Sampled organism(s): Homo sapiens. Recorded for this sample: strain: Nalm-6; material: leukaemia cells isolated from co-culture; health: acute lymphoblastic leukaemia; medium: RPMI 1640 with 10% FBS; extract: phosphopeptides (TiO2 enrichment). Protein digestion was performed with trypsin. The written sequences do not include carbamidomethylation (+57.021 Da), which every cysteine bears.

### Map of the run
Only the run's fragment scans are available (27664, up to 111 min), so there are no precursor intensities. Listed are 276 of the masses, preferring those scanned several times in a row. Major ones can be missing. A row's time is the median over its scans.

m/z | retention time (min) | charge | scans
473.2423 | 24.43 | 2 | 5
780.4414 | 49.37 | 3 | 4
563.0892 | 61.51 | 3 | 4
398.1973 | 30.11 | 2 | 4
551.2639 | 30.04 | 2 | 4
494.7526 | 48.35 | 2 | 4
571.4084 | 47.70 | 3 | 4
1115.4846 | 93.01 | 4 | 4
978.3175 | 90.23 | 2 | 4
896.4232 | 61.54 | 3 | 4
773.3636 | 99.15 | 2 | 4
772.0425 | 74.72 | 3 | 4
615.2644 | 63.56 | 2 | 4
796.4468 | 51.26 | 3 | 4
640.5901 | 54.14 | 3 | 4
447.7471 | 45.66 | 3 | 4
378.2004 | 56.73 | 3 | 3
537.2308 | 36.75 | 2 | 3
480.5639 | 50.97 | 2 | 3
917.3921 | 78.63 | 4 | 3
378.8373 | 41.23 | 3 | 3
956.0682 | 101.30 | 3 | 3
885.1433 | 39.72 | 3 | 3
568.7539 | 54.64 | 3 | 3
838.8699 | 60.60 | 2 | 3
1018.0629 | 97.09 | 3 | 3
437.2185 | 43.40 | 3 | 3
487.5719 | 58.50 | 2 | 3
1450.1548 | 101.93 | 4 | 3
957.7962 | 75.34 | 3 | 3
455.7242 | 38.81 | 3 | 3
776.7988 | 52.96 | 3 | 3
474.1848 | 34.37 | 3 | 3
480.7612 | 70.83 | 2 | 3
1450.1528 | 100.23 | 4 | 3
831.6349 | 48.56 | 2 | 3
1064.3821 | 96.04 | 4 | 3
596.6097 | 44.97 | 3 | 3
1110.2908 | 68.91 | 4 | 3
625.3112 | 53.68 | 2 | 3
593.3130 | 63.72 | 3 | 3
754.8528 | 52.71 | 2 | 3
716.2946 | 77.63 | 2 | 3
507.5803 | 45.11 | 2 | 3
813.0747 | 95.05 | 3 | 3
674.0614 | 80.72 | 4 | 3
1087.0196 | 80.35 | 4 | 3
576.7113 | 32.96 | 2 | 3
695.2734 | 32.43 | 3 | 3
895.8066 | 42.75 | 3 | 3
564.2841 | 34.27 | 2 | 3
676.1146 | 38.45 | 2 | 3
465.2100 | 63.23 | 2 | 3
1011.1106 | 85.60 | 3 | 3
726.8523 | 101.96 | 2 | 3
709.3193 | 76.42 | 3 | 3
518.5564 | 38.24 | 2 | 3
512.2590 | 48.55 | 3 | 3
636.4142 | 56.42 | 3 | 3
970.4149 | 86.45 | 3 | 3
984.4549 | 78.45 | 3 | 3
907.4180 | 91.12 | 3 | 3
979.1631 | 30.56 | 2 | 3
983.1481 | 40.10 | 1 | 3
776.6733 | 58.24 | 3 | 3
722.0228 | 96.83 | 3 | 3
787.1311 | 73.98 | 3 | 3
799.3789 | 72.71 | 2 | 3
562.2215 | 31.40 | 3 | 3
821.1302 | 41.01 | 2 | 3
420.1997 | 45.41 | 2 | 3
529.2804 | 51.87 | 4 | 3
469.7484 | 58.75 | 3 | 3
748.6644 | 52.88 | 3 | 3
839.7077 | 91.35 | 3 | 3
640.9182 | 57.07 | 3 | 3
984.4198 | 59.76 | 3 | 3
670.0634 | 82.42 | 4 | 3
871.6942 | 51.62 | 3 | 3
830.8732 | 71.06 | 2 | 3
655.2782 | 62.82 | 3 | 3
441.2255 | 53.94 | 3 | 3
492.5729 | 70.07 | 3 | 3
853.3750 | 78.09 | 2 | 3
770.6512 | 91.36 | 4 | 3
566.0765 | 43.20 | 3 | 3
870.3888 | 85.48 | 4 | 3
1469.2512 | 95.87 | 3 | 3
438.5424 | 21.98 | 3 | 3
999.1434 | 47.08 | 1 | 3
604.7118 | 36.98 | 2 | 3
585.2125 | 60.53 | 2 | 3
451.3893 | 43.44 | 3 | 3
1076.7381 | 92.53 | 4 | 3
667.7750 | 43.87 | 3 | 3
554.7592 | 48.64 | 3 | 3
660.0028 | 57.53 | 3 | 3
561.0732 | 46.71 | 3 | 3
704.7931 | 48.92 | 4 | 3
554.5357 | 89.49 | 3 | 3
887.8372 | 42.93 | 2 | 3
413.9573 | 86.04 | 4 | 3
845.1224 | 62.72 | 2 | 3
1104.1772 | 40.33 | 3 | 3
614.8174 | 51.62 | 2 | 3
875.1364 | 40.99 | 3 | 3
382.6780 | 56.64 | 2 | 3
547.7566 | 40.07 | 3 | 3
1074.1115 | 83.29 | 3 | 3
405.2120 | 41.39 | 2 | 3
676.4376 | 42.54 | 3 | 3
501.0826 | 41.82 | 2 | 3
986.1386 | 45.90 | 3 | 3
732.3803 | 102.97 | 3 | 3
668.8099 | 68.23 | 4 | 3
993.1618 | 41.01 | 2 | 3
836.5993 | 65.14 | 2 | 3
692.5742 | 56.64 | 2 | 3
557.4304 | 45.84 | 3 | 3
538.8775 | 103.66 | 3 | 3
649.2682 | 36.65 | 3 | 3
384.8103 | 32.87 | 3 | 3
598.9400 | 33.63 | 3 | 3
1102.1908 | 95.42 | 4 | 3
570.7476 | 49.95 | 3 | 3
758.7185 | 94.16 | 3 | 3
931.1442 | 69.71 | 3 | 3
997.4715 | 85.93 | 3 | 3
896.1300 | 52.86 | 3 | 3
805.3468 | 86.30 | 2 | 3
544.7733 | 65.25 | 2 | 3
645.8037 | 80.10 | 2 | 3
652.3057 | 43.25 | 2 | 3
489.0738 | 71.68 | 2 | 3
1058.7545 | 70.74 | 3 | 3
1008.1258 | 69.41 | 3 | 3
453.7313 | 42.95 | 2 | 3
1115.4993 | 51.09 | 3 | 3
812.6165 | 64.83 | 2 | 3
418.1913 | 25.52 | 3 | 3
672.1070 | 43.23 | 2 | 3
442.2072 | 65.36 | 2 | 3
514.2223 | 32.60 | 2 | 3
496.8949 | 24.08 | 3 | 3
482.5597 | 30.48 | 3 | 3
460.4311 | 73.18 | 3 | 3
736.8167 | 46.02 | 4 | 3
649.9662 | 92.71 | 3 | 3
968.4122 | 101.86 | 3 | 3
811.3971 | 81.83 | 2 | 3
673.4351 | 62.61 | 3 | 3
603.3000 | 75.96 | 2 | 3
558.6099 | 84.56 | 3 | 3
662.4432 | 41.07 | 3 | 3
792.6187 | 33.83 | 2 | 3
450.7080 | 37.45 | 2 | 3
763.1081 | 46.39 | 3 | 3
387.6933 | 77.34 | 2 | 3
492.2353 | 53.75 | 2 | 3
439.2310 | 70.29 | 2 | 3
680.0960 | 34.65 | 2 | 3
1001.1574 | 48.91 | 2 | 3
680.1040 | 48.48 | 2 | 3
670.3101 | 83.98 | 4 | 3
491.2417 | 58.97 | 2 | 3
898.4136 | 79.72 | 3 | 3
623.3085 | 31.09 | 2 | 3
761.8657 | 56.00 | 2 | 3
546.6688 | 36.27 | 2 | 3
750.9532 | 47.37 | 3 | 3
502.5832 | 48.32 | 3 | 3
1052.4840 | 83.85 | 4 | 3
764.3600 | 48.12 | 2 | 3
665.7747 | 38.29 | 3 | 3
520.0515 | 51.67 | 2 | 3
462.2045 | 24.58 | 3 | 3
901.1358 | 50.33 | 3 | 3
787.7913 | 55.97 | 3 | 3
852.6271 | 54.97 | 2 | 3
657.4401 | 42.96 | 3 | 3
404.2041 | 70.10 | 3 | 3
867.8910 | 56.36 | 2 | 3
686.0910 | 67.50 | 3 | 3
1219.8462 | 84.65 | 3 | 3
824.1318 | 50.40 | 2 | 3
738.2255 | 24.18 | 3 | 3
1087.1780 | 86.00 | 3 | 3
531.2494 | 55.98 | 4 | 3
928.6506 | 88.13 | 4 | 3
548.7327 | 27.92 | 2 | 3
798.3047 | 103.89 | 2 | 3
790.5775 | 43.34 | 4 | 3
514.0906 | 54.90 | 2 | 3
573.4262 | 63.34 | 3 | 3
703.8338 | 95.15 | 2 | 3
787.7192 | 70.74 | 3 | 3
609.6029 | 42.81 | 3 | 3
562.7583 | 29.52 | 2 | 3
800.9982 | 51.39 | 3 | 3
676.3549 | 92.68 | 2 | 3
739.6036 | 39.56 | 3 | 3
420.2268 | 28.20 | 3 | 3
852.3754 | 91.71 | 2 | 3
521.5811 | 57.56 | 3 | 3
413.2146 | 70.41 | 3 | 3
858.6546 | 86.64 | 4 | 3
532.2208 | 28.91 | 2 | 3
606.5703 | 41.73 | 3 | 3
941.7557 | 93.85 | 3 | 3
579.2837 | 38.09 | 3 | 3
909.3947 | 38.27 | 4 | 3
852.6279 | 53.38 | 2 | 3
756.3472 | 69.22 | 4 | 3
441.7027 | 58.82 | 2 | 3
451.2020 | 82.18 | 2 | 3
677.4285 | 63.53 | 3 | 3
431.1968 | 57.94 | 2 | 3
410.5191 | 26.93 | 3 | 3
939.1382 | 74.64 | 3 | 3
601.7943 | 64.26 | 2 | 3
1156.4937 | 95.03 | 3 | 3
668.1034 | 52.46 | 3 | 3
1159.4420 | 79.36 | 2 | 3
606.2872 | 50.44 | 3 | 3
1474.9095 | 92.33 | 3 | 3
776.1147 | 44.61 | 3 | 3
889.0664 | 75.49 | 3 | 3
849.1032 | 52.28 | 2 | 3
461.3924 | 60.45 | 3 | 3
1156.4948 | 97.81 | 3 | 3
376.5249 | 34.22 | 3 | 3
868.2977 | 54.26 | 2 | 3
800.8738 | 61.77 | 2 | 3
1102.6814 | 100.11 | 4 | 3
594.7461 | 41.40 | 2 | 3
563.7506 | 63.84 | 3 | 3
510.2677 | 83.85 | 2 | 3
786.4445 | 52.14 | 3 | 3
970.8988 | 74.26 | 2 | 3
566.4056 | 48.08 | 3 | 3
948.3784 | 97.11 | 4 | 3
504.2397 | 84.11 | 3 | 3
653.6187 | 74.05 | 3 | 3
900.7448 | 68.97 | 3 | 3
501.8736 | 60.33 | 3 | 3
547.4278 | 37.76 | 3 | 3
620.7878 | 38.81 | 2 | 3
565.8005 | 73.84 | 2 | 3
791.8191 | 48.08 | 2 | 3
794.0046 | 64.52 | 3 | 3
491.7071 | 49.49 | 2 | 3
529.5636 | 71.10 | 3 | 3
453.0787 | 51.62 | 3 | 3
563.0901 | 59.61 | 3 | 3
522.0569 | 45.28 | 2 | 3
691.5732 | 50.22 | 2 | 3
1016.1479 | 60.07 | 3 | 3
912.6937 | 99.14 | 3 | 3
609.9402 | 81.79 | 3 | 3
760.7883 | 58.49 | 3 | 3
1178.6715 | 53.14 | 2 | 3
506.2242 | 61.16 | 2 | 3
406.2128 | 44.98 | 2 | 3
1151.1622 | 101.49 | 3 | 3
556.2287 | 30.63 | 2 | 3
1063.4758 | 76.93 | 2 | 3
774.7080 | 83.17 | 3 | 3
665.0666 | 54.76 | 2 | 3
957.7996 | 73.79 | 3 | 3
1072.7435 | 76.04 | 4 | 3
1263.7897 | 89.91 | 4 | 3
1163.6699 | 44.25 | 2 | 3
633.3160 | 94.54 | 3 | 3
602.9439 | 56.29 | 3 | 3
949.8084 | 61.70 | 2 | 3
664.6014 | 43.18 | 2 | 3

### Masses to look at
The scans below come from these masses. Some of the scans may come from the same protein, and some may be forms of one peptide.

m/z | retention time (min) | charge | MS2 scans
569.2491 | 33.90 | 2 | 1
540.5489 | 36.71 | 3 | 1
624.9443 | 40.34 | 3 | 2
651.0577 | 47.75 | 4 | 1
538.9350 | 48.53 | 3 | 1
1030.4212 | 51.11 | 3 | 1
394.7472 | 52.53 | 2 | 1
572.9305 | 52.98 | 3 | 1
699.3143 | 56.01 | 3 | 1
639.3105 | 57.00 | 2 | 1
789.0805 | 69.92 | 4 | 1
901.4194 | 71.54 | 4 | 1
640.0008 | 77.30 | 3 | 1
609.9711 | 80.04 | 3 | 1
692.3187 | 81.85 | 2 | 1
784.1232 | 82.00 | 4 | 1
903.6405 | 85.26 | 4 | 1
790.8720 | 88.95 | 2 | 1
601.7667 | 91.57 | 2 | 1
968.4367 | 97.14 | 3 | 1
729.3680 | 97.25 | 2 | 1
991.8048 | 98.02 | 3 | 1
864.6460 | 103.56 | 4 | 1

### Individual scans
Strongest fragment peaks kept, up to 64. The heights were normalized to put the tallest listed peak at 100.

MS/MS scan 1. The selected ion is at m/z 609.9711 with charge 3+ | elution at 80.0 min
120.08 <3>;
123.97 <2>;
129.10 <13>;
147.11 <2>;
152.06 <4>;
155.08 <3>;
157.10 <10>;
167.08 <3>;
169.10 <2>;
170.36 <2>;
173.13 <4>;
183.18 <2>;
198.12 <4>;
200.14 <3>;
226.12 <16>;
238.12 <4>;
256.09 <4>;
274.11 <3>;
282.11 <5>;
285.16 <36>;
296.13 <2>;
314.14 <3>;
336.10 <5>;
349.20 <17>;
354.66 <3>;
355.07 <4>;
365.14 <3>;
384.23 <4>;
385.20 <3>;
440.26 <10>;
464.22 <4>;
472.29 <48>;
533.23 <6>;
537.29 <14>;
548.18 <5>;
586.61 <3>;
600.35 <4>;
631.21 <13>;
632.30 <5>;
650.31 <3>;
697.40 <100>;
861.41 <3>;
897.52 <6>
Putative peptide: GVQVPAS(ph)PDTVPQPSLR [fairly confident]
From: Protein Jade-3 (JADE3, Q92613)
Fragment assignments: 129.10 [a2+]; 157.10 [b2+]; 169.10 [int(PA)]; 198.12 [int(PQ-CO)]; 226.12 [int(PQ)]; 285.16 [b3+]; 296.13 [int(PDT-H2O)]; 314.14 [int(PDT)]; 336.10 [int(PAS(ph))]; 349.20 [y6++]; 384.23 [b4+]; 440.26 [y8-H2O++]; 472.29 [y4+]; 548.18 [int(PAS(ph)PD)]; 600.35 [y5+]; 697.40 [y6+]; 897.52 [y8+]

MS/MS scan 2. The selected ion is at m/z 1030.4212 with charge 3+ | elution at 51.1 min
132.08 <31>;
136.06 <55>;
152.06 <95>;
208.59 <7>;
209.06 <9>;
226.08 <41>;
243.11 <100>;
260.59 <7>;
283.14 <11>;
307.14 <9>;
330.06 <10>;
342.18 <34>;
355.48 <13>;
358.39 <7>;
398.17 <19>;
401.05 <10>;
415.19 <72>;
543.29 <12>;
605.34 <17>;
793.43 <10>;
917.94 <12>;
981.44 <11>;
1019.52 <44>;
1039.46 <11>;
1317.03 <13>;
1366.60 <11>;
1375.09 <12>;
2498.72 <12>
Putative peptide: NQVEEDAEDS(ph)GEADDEEKPEIHKPGQN [fairly confident]
From: WD repeat and HMG-box DNA-binding protein 1 (WDHD1, O75717)
Fragment assignments: 226.08 [b2-NH3+]; 243.11 [b2+]; 283.14 [int(PGQ)]; 342.18 [b3+]; 398.17 [y4-NH3+]; 415.19 [y4+]; 543.29 [y5+]; 605.34 [int(PEIHK)]; 793.43 [y7+]; 981.44 [y18-H3PO4++]; 1019.52 [y9+]; 1375.09 [y25-H3PO4++]

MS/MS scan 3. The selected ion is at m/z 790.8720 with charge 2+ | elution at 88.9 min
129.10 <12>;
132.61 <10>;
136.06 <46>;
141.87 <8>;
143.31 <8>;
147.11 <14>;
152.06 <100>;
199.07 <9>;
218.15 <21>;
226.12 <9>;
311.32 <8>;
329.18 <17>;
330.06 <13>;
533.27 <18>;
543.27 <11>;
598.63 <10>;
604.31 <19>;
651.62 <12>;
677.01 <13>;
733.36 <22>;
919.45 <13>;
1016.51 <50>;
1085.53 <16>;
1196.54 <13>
Putative peptide: VGLQS(ph)PSVEAWEAK [confident]
From: Cullin-9 (CUL9, Q8IWT3)
Fragment assignments: 129.10 [a2+]; 147.11 [y1+]; 218.15 [y2+]; 329.18 [y3-H2O+]; 533.27 [y4+]; 543.27 [y10-H3PO4++]; 604.31 [y5+]; 733.36 [y6+]; 919.45 [y8+]; 1016.51 [y9+]; 1085.53 [y10-H3PO4+]

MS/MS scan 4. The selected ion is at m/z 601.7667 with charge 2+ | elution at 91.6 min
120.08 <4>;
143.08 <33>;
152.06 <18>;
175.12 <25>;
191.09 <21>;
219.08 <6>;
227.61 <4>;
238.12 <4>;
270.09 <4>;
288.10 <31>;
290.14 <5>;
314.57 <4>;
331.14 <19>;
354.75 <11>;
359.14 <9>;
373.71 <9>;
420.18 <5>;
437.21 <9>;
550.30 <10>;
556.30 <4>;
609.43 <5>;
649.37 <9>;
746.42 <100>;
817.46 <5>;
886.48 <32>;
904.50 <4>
Putative peptide: SMS(ph)APVIFDR [fairly confident]
From: Sorting nexin-2 (SNX2, O60749)
Fragment assignments: 120.08 [imm F]; 175.12 [y1+]; 191.09 [a2+]; 219.08 [b2+]; 288.10 [b3-H3PO4+]; 290.14 [y2+]; 359.14 [b4-H3PO4+]; 373.71 [y6++]; 420.18 [y3-NH3+]; 437.21 [y3+]; 550.30 [y4+]; 649.37 [y5+]; 746.42 [y6+]; 817.46 [y7+]; 886.48 [y8-H3PO4+]

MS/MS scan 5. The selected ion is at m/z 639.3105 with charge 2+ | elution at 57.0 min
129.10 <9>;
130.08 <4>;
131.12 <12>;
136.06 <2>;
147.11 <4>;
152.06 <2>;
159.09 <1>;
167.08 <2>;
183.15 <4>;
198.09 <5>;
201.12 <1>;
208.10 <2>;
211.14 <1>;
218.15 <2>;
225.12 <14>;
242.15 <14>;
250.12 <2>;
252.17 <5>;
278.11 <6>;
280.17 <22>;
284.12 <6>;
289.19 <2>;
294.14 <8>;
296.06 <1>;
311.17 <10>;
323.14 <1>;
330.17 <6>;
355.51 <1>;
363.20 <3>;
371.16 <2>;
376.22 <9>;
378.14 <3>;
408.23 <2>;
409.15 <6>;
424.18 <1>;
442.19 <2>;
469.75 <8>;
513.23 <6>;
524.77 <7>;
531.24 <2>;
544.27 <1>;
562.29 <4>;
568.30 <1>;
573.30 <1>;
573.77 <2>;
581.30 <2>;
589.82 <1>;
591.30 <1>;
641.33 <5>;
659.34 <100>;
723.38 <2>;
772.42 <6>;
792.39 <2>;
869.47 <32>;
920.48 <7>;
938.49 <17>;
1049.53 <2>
Putative peptide: LQS(ph)PLPGESAAK [confident]
From: DNA-binding protein RFX7 (RFX7, Q2KHR2)
Fragment assignments: 129.10 [y1-H2O+]; 130.08 [y1-NH3+]; 147.11 [y1+]; 183.15 [int(PL-CO)]; 201.12 [y2-NH3+]; 211.14 [int(PL)]; 218.15 [y2+]; 225.12 [b2-NH3+]; 242.15 [b2+]; 284.12 [int(PGE)]; 289.19 [y3+]; 296.06 [int(QS(ph))]; 311.17 [b3-H3PO4+]; 330.17 [y7++]; 371.16 [int(PGES)]; 376.22 [y4+]; 378.14 [int(S(ph)PL)]; 408.23 [b4-H3PO4+]; 409.15 [b3+]; 442.19 [int(PGESA)]; 469.75 [y10-H3PO4++]; 513.23 [int(PGESAA)]; 544.27 [y6-H2O+]; 562.29 [y6+]; 573.77 [y11-H2O++]; 641.33 [y7-H2O+]; 659.34 [y7+]; 772.42 [y8+]; 869.47 [y9+]; 938.49 [y10-H3PO4+]

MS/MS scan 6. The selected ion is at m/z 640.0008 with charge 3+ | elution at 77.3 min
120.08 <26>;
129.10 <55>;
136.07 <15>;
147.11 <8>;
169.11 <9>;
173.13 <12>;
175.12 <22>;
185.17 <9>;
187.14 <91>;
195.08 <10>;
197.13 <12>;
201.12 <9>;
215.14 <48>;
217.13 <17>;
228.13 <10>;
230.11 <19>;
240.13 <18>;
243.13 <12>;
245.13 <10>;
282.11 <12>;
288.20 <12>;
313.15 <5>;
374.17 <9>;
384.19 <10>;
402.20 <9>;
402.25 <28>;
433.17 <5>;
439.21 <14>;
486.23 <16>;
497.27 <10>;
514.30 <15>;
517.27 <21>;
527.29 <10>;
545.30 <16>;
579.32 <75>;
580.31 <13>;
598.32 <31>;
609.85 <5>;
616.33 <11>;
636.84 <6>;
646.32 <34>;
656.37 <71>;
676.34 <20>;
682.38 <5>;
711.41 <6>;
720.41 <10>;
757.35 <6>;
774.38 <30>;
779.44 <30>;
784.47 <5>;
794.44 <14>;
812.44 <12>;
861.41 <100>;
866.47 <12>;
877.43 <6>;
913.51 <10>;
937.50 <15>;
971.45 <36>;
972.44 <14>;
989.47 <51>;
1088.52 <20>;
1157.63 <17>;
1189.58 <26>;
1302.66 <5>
Putative peptide: TLTGTAALTVQSQEDNLR [confident]
From: Leukotriene A-4 hydrolase (LTA4H, P09960)
Fragment assignments: 173.13 [int(TV-CO)]; 175.12 [y1+]; 187.14 [a2+]; 197.13 [b2-H2O+]; 201.12 [int(TV)]; 215.14 [b2+]; 228.13 [int(VQ)]; 230.11 [int(GTA)]; 288.20 [y2+]; 402.25 [y3+]; 486.23 [y8-H2O++]; 517.27 [y4+]; 527.29 [b6-H2O+]; 545.30 [b6+]; 598.32 [b7-H2O+]; 616.33 [b7+]; 646.32 [y5+]; 711.41 [b8-H2O+]; 757.35 [y6-NH3+]; 774.38 [y6+]; 812.44 [b9-H2O+]; 861.41 [y7+]; 971.45 [y8-H2O+]; 972.44 [y8-NH3+]; 989.47 [y8+]; 1088.52 [y9+]; 1189.58 [y10+]; 1302.66 [y11+]

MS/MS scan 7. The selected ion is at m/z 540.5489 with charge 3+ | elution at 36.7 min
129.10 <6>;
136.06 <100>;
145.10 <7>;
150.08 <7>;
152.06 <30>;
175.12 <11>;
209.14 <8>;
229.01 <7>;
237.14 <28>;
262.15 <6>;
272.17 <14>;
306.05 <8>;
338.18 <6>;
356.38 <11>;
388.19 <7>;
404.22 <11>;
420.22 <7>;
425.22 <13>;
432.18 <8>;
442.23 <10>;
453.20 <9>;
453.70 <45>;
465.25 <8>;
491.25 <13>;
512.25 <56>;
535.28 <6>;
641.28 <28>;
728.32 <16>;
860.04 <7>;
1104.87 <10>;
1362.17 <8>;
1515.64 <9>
Putative peptide: HVTSNAS(ph)DSESSYR [tentative] or HVTS(ph)NASDSESSYR [doubtful] or HVT(ph)SNASDSESSYR [doubtful]
The site of the modification is ambiguous.
From: Disks large homolog 1 (DLG1, Q12959)
Fragment assignments under the best match: 175.12 [y1+]; 209.14 [a2+]; 237.14 [b2+]; 338.18 [b3+]; 425.22 [b4+]; 512.25 [y4+]; 641.28 [y5+]; 728.32 [y6+]

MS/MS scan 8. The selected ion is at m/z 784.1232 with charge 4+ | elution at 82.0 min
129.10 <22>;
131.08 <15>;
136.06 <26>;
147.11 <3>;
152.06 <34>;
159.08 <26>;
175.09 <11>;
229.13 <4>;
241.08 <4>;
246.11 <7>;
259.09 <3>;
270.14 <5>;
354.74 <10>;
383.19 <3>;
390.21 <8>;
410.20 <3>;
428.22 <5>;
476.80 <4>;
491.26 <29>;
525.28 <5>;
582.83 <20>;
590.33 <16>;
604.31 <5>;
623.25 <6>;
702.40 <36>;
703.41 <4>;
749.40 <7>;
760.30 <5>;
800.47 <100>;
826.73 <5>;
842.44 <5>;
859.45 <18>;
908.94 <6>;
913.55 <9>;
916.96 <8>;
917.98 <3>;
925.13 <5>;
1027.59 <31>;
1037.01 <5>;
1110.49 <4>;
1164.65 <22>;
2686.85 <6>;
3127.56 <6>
Putative peptide: TGSSLLKEEEEDGQEGS(ph)IHNLPLVTSQR [fairly confident]
From: WD repeat and HMG-box DNA-binding protein 1 (WDHD1, O75717)
Fragment assignments: 131.08 [a2+]; 159.08 [b2+]; 241.08 [int(EE-H2O)]; 246.11 [b3+]; 259.09 [int(EE)]; 390.21 [y3+]; 428.22 [b5-H2O+]; 491.26 [y4+]; 582.83 [y10++]; 590.33 [y5+]; 702.40 [y13-H3PO4++]; 703.41 [y6+]; 800.47 [y7+]; 859.45 [y16-H3PO4++]; 913.55 [y8+]; 916.96 [y17-H3PO4++]; 1027.59 [y9+]; 1164.65 [y10+]

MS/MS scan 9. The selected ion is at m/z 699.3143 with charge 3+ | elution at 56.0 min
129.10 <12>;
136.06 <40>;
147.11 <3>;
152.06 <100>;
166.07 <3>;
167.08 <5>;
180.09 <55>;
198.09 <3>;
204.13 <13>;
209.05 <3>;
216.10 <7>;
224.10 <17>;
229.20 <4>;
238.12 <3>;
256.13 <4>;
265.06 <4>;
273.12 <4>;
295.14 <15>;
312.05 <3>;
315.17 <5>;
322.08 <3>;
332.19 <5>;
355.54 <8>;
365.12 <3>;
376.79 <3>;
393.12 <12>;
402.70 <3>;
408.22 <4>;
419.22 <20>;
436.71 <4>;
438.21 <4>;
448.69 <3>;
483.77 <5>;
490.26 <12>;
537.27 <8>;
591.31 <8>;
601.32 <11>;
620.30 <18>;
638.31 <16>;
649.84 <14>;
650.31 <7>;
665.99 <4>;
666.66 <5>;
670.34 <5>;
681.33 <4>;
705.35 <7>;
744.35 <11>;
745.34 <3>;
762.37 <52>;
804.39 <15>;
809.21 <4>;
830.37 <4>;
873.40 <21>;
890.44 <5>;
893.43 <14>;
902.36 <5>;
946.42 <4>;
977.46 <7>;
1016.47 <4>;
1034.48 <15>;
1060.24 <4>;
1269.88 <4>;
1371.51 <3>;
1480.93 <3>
Putative peptide: S(ph)PGALETPSAAGSQGNTASQGK [confident]
From: PALM2-AKAP2 fusion protein (PALM2AKAP2, Q9Y2D5)
Fragment assignments: 129.10 [y1-H2O+]; 147.11 [y1+]; 167.08 [b2-H3PO4+]; 198.09 [int(SQ-H2O)]; 204.13 [y2+]; 216.10 [int(SQ)]; 224.10 [b3-H3PO4+]; 238.12 [int(PSA-H2O)]; 256.13 [int(PSA)]; 265.06 [b2+]; 273.12 [int(GSQ)]; 295.14 [b4-H3PO4+]; 315.17 [y3-NH3+]; 322.08 [b3+]; 332.19 [y3+]; 393.12 [b4+]; 408.22 [b5-H3PO4+]; 419.22 [y4+]; 436.71 [y9-H2O++]; 490.26 [y5+]; 537.27 [b6-H3PO4+]; 591.31 [y6+]; 638.31 [b7-H3PO4+]; 666.66 [prec-H3PO4+++]; 705.35 [y7+]; 744.35 [y8-H2O+]; 745.34 [y8-NH3+]; 762.37 [y8+]; 873.40 [y9-NH3+]; 890.44 [y9+]; 893.43 [b10-H3PO4+]; 902.36 [b9-H2O+]; 977.46 [y10+]; 1016.47 [y11-H2O+]; 1034.48 [y11+]

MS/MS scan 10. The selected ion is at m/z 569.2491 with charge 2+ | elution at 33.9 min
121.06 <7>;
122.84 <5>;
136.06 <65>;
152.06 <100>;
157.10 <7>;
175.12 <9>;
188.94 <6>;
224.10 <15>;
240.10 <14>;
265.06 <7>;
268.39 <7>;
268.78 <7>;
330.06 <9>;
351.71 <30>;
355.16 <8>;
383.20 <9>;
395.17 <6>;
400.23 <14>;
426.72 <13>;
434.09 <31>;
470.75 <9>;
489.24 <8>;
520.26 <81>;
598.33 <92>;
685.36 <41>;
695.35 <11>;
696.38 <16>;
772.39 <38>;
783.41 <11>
Putative peptide: S(ph)PTSSPTPQR [fairly confident]
From: Dynamin-1 (DNM1, Q05193)
Fragment assignments: 175.12 [y1+]; 265.06 [b2+]; 355.16 [b4-H3PO4+]; 383.20 [y3-NH3+]; 400.23 [y3+]; 520.26 [prec-H3PO4++]; 598.33 [y5+]; 685.36 [y6+]; 772.39 [y7+]

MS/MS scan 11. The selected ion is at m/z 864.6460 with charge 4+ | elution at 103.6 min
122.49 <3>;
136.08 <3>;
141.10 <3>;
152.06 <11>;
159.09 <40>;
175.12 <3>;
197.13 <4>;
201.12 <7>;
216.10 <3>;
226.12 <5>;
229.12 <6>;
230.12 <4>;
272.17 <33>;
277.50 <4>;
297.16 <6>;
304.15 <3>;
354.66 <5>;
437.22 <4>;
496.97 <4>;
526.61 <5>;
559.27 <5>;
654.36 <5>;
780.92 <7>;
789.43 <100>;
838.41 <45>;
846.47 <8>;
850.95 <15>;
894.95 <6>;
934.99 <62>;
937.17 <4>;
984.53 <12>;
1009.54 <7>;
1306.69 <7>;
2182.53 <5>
Putative peptide: VEMGTSSQNDVDMSWIPQETLNQINKAS(ph)PR [tentative]
From: Translocon-associated protein subunit alpha (SSR1, P43307), if the peptide is right
Fragment assignments: 159.09 [imm W]; 175.12 [y1+]; 201.12 [a2+]; 216.10 [int(SQ)]; 226.12 [int(PQ)]; 229.12 [b2+]; 272.17 [y2+]; 559.27 [y14+++]; 789.43 [y14-H3PO4++]; 838.41 [y14++]; 894.95 [y15++]; 1009.54 [y9-H3PO4+]

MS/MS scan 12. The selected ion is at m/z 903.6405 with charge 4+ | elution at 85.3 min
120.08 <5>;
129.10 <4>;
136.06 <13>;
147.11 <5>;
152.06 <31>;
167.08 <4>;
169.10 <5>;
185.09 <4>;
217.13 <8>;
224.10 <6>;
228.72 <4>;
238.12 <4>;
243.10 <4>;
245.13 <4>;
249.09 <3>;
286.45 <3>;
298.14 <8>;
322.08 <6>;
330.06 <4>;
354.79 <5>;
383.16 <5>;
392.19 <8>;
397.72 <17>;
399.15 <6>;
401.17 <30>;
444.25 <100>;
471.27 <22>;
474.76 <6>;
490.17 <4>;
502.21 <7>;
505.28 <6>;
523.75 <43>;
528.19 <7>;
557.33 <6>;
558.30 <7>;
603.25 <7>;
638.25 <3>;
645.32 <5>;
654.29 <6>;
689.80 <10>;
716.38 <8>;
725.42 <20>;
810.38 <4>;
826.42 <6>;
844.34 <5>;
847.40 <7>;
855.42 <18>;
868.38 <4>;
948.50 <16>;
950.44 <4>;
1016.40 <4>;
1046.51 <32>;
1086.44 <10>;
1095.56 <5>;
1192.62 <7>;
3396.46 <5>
Putative peptide: DFCVHGGAGGGAGSSGGSSSQTPSTDPFPGS(ph)PAIPAEK [tentative]
From: Integrator complex subunit 5 (INTS5, Q6P9B9), if the peptide is right
Fragment assignments: 120.08 [imm F]; 129.10 [y1-H2O+]; 147.11 [y1+]; 167.08 [int(PS-H2O)]; 169.10 [int(PA)]; 185.09 [int(PS)]; 217.13 [int(PF-CO)]; 245.13 [int(PF)]; 298.14 [int(PAE)]; 322.08 [int(PGS(ph))]; 397.72 [y8-H3PO4++]; 401.17 [int(PSTD)]; 444.25 [y4+]; 474.76 [y10-H3PO4++]; 490.17 [int(PGS(ph)PA)]; 523.75 [y10++]; 557.33 [y5+]; 603.25 [int(PGS(ph)PAI)]; 725.42 [y7+]; 844.34 [b8+]; 1086.44 [b12+]

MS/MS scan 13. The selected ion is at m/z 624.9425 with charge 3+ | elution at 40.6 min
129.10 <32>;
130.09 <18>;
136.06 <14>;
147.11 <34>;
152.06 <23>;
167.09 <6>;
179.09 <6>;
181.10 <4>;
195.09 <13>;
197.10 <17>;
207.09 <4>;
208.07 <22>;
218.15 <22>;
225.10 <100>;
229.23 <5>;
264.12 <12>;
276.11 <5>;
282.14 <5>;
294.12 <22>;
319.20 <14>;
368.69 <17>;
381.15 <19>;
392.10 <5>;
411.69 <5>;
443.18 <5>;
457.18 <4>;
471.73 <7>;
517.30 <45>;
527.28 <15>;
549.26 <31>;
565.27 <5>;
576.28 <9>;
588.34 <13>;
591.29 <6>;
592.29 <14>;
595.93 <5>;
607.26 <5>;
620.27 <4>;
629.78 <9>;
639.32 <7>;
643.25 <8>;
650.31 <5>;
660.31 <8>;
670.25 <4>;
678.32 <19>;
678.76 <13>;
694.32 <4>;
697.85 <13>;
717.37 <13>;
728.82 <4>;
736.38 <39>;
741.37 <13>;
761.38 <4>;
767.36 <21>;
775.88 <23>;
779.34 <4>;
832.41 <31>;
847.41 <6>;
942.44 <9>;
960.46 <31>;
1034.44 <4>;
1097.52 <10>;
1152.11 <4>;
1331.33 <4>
Putative peptide: SHS(ph)SPSLHQDEAPTTAK [fairly confident]
From: PH and SEC7 domain-containing protein 4 (PSD4, Q8NDX1)
Fragment assignments: 129.10 [y1-H2O+]; 130.09 [y1-NH3+]; 147.11 [y1+]; 197.10 [a2+]; 207.09 [b2-H2O+]; 218.15 [y2+]; 225.10 [b2+]; 294.12 [b3-H3PO4+]; 319.20 [y3+]; 381.15 [b4-H3PO4+]; 392.10 [b3+]; 457.18 [b8++]; 471.73 [y9-H2O++]; 517.30 [y5+]; 549.26 [y10++]; 588.34 [y6+]; 592.29 [prec-H3PO4+++]; 595.93 [y16+++]; 629.78 [b12-H3PO4++]; 643.25 [b11++]; 670.25 [b12-NH3++]; 678.32 [b7-H3PO4+]; 678.76 [b12++]; 697.85 [y13++]; 717.37 [y7+]; 728.82 [b14-H3PO4++]; 741.37 [y14++]; 775.88 [y15-H3PO4++]; 779.34 [b15-H3PO4++]; 832.41 [y8+]; 942.44 [y9-H2O+]; 960.46 [y9+]; 1097.52 [y10+]

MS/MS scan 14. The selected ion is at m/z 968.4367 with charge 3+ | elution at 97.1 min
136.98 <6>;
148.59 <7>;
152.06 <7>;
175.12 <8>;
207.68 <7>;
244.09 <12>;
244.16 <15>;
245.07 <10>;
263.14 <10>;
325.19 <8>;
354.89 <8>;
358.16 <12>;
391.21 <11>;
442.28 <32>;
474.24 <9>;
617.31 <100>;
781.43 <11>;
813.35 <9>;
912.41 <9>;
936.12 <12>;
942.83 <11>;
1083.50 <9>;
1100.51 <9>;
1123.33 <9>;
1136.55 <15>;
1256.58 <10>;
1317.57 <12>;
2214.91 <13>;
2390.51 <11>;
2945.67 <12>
Putative peptide: EDLAYMNHIMVSVS(ph)PPEEHAMPIGR [leaning] or EDLAYMNHIMVS(ph)VSPPEEHAMPIGR [doubtful] or EDLAY(ph)MNHIMVSVSPPEEHAMPIGR [doubtful]
The site of the modification is ambiguous.
From: Transcription factor ETV6 (ETV6, P41212)
Fragment assignments under the best match: 175.12 [y1+]; 245.07 [b2+]; 358.16 [b3+]; 391.21 [y7++]; 442.28 [y4+]; 617.31 [y11++]; 781.43 [y7+]; 1136.55 [y10+]

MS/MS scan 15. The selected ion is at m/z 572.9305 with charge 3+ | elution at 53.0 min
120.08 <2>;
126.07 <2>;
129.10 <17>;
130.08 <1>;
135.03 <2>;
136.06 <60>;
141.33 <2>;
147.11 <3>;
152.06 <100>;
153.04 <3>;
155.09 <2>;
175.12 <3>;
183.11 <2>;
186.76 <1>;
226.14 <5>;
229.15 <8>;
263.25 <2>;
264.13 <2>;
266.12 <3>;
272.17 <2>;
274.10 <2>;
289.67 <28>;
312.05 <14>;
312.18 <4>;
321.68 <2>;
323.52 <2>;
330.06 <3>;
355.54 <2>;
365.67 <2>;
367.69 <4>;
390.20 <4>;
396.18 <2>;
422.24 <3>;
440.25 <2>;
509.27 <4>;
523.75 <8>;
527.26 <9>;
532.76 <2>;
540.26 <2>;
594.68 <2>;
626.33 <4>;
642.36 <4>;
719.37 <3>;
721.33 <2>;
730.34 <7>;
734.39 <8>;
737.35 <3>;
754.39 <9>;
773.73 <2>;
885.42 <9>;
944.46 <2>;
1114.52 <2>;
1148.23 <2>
Putative peptide: (pyro)-QSKLS(ph)PQMQVHQDK [confident]
From: Nucleosome-remodeling factor subunit BPTF (BPTF, Q12830)
Fragment assignments: 129.10 [y1-H2O+]; 147.11 [y1+]; 264.13 [y4++]; 367.69 [b7-H3PO4++]; 390.20 [y3+]; 422.24 [b4-H2O+]; 440.25 [b4+]; 509.27 [b5-H3PO4+]; 527.26 [y4+]; 626.33 [y5+]; 734.39 [b7-H3PO4+]; 737.35 [y6-NH3+]; 754.39 [y6+]; 885.42 [y7+]

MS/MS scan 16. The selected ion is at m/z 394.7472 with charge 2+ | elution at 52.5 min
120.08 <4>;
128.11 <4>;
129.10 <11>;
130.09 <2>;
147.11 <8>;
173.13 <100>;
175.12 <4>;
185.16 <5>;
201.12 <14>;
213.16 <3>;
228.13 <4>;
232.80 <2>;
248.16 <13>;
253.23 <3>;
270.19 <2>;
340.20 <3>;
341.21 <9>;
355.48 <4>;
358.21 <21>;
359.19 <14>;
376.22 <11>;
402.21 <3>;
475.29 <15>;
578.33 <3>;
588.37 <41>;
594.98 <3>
Putative peptide: SLLVQTK [fairly confident]
From: Large ribosomal subunit protein uL3 (RPL3, P39023)
Fragment assignments: 129.10 [y1-H2O+]; 130.09 [y1-NH3+]; 147.11 [y1+]; 173.13 [a2+]; 185.16 [int(LV-CO)]; 201.12 [b2+]; 213.16 [int(LV)]; 228.13 [int(VQ)]; 248.16 [y2+]; 358.21 [y3-H2O+]; 359.19 [y3-NH3+]; 376.22 [y3+]; 475.29 [y4+]; 588.37 [y5+]

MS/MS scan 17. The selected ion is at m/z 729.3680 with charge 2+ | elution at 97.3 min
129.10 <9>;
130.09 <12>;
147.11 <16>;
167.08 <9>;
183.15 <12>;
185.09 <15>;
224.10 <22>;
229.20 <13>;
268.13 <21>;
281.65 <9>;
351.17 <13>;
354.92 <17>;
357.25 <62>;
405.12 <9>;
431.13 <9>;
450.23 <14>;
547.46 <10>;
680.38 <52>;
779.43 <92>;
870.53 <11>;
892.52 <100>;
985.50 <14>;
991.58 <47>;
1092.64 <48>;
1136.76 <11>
Putative peptide: S(ph)PTTVLFTSSPIK [fairly confident]
From: DNA-binding protein RFX7 (RFX7, Q2KHR2)
Fragment assignments: 129.10 [y1-H2O+]; 130.09 [y1-NH3+]; 147.11 [y1+]; 167.08 [b2-H3PO4+]; 185.09 [int(SP)]; 268.13 [b3-H3PO4+]; 357.25 [y3+]; 680.38 [prec-H3PO4++]; 779.43 [y7+]; 892.52 [y8+]; 991.58 [y9+]; 1092.64 [y10+]

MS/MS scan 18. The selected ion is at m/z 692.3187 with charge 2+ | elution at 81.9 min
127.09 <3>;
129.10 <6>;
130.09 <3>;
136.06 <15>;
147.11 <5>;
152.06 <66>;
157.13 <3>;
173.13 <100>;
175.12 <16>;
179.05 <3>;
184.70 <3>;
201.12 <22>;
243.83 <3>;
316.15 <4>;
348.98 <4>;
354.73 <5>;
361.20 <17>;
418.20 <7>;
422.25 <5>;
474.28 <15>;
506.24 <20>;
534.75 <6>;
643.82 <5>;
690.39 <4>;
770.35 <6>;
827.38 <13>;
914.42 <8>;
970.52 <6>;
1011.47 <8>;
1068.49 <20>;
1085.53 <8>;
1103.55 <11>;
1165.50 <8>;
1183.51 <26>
Putative peptide: SIDGKDAVHS(ph)FK [fairly confident]
From: Phospholipase DDHD1 (DDHD1, Q8NEL9)
Fragment assignments: 129.10 [y1-H2O+]; 130.09 [y1-NH3+]; 147.11 [y1+]; 173.13 [a2+]; 201.12 [b2+]; 316.15 [b3+]; 506.24 [y8++]; 534.75 [y9++]; 970.52 [y9-H3PO4+]; 1011.47 [y8+]; 1068.49 [y9+]; 1085.53 [y10-H3PO4+]; 1165.50 [y10-H2O+]; 1183.51 [y10+]

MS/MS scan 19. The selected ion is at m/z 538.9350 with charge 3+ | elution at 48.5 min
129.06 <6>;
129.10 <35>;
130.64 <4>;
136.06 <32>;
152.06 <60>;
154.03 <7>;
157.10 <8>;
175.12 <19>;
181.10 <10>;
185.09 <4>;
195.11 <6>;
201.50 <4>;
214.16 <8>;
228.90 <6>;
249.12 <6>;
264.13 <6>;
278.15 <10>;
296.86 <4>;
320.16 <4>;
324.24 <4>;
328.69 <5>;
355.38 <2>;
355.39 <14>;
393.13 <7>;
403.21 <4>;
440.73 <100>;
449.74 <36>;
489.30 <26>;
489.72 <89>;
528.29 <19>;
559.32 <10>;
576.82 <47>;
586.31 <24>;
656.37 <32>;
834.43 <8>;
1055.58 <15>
Putative peptide: SPT(ph)PPPSSKPSSIPR [leaning] or S(ph)PTPPPSSKPSSIPR [doubtful]
The site of the modification is ambiguous.
From: Transcription factor SPT20 homolog (SUPT20H, Q8NEM7)
Fragment assignments under the best match: 157.10 [a2+]; 175.12 [y1+]; 185.09 [b2+]; 328.69 [y6++]; 528.29 [y10++]; 559.32 [y5+]; 576.82 [y11++]; 656.37 [y6+]; 1055.58 [y10+]

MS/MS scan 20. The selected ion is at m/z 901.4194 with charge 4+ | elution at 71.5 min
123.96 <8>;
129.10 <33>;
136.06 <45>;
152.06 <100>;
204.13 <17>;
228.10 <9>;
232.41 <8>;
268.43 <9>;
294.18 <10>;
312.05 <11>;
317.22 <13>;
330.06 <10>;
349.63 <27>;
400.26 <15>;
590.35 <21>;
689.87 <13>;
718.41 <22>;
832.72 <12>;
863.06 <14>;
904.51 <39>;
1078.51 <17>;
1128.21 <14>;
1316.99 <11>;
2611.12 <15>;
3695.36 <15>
Putative peptide: not identified

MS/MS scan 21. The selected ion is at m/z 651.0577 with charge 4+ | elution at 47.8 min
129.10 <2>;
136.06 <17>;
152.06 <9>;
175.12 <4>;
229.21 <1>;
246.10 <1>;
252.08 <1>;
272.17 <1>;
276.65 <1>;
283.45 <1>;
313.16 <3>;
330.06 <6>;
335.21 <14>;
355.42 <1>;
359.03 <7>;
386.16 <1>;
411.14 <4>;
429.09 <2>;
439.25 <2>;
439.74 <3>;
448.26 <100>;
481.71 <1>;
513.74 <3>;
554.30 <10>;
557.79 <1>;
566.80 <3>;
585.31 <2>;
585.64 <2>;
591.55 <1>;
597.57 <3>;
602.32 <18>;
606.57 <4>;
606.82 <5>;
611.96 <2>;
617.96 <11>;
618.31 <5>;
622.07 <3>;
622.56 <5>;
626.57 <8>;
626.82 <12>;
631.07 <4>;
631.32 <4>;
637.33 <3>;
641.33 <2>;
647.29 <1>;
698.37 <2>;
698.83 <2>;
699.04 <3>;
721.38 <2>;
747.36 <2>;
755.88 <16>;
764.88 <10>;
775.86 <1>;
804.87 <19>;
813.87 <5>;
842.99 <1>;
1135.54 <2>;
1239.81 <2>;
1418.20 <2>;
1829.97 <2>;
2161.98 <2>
Putative peptide: SRS(ph)PITTNHRPS(ph)PDPEQRPLR [leaning] or S(ph)RSPITTNHRPS(ph)PDPEQRPLR [doubtful]
The site of the modification is ambiguous.
From: Transcription factor ETV6 (ETV6, P41212)
Fragment assignments under the best match: 175.12 [y1+]; 313.16 [b3-H3PO4+]; 335.21 [y5++]; 411.14 [b3+]; 439.25 [y7-H2O++]; 439.74 [y7-NH3++]; 448.26 [y7++]; 554.30 [y9++]; 566.80 [b10-H3PO4++]; 626.57 [prec-H3PO4++++]; 626.82 [prec-H3PO4++++ isotope]; 637.33 [y11-H3PO4++]; 698.83 [b12-H3PO4++]; 747.36 [b13-H3PO4++]; 804.87 [b14-H3PO4++]

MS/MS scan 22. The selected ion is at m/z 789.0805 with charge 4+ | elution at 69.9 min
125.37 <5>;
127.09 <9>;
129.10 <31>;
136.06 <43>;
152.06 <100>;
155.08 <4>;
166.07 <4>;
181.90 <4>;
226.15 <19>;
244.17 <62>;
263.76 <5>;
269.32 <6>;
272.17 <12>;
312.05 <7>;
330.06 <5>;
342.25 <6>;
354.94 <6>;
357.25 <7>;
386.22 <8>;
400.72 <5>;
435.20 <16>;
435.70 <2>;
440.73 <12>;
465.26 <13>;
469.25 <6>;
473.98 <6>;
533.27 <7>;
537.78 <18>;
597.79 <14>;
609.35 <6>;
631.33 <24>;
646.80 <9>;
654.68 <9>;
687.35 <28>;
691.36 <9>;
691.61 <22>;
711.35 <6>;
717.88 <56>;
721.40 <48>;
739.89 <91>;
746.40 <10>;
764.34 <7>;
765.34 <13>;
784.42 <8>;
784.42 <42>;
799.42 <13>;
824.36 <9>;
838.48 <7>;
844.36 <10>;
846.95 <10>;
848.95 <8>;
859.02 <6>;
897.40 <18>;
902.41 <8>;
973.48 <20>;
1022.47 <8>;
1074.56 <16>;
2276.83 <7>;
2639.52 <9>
Putative peptide: GPGPRPS(ph)PAS(ph)S(ph)QEGS(ph)PQLQHHSSGILPK [fairly confident]
From: PH and SEC7 domain-containing protein 4 (PSD4, Q8NDX1)
Fragment assignments: 127.09 [a2+]; 129.10 [y1-H2O+]; 155.08 [b2+]; 226.15 [y2-H2O+]; 244.17 [y2+]; 357.25 [y3+]; 465.26 [b5+]; 631.33 [b7-H3PO4+]; 721.40 [y13++]; 784.42 [y15-H3PO4++]; 799.42 [b9-H3PO4+]; 838.48 [y8+]; 848.95 [y16-H3PO4++]; 897.40 [b9+]

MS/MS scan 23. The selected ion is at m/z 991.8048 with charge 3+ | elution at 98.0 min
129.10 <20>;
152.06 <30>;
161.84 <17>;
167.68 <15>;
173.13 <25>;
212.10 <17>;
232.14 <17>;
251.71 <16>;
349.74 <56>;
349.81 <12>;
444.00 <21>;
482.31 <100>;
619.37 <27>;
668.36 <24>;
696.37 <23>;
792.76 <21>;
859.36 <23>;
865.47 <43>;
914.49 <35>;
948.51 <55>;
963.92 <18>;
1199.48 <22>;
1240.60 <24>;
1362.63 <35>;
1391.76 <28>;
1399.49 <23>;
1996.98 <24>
Putative peptide: TVQS(ph)PNSSVPS(ph)PGLAGPVTMTSVHPPIR [tentative] or T(ph)VQSPNSSVPS(ph)PGLAGPVTMTSVHPPIR [doubtful]
The site of the modification is ambiguous.
From: Transcription intermediary factor 1-alpha (TRIM24, O15164), if the peptide is right
Fragment assignments under the best match: 173.13 [a2+]; 482.31 [y4+]; 619.37 [y5+]; 696.37 [y13++]; 865.47 [y17++]; 948.51 [y19-H3PO4++]; 1391.76 [y13+]

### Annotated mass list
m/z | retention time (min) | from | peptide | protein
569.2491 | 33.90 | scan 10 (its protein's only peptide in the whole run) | S(ph)PTSSPTPQR | DNM1 (rests on one peptide)
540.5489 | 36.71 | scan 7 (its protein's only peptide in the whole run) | HVTSNAS(ph)DSESSYR (site uncertain) | DLG1 (rests on one peptide)
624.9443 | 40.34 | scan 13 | SHS(ph)SPSLHQDEAPTTAK | PSD4
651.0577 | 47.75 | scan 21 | SRS(ph)PITTNHRPS(ph)PDPEQRPLR (site uncertain) | ETV6
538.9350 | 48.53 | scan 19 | SPT(ph)PPPSSKPSSIPR (site uncertain) | SUPT20H
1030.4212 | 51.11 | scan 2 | NQVEEDAEDS(ph)GEADDEEKPEIHKPGQN | WDHD1
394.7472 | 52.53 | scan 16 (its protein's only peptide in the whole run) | SLLVQTK | RPL3 (rests on one peptide)
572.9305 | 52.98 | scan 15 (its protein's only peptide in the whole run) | (pyro)-QSKLS(ph)PQMQVHQDK | BPTF (rests on one peptide)
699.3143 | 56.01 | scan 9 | S(ph)PGALETPSAAGSQGNTASQGK | PALM2AKAP2
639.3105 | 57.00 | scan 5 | LQS(ph)PLPGESAAK | RFX7
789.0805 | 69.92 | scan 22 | GPGPRPS(ph)PAS(ph)S(ph)QEGS(ph)PQLQHHSSGILPK | PSD4
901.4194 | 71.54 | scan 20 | unknown | -
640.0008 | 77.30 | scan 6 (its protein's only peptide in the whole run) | TLTGTAALTVQSQEDNLR | LTA4H (rests on one peptide)
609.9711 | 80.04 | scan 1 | GVQVPAS(ph)PDTVPQPSLR | JADE3
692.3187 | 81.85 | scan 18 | SIDGKDAVHS(ph)FK | DDHD1
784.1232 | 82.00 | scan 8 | TGSSLLKEEEEDGQEGS(ph)IHNLPLVTSQR | WDHD1
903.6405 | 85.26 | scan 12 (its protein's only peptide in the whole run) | DFCVHGGAGGGAGSSGGSSSQTPSTDPFPGS(ph)PAIPAEK (uncertain) | INTS5, if the peptide is right (rests on one peptide)
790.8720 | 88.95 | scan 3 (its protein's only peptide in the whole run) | VGLQS(ph)PSVEAWEAK | CUL9 (rests on one peptide)
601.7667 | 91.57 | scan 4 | SMS(ph)APVIFDR | SNX2
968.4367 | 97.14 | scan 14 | EDLAYMNHIMVSVS(ph)PPEEHAMPIGR (site uncertain) | ETV6
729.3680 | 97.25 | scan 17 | S(ph)PTTVLFTSSPIK | RFX7
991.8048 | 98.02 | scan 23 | TVQS(ph)PNSSVPS(ph)PGLAGPVTMTSVHPPIR (only a guess) | TRIM24, if the peptide is right
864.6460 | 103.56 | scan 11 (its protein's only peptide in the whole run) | VEMGTSSQNDVDMSWIPQETLNQINKAS(ph)PR (uncertain) | SSR1, if the peptide is right (rests on one peptide)

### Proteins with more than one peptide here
- Scans 2 and 8: 2 peptides of WD repeat and HMG-box DNA-binding protein 1 (WDHD1, O75717). These scans cover residues 391-418 and 859-885 of its 1129 residues.
- Scans 5 and 17: 2 peptides of DNA-binding protein RFX7 (RFX7, Q2KHR2). These scans cover residues 320-331 and 446-458 of its 1460 residues.
- Scans 13 and 22: 2 peptides of PH and SEC7 domain-containing protein 4 (PSD4, Q8NDX1). These scans cover residues 455-482 and 1017-1033 of its 1056 residues.
- Scans 14 and 21: 2 peptides of Transcription factor ETV6 (ETV6, P41212). These scans cover residues 182-202 and 310-334 of its 452 residues.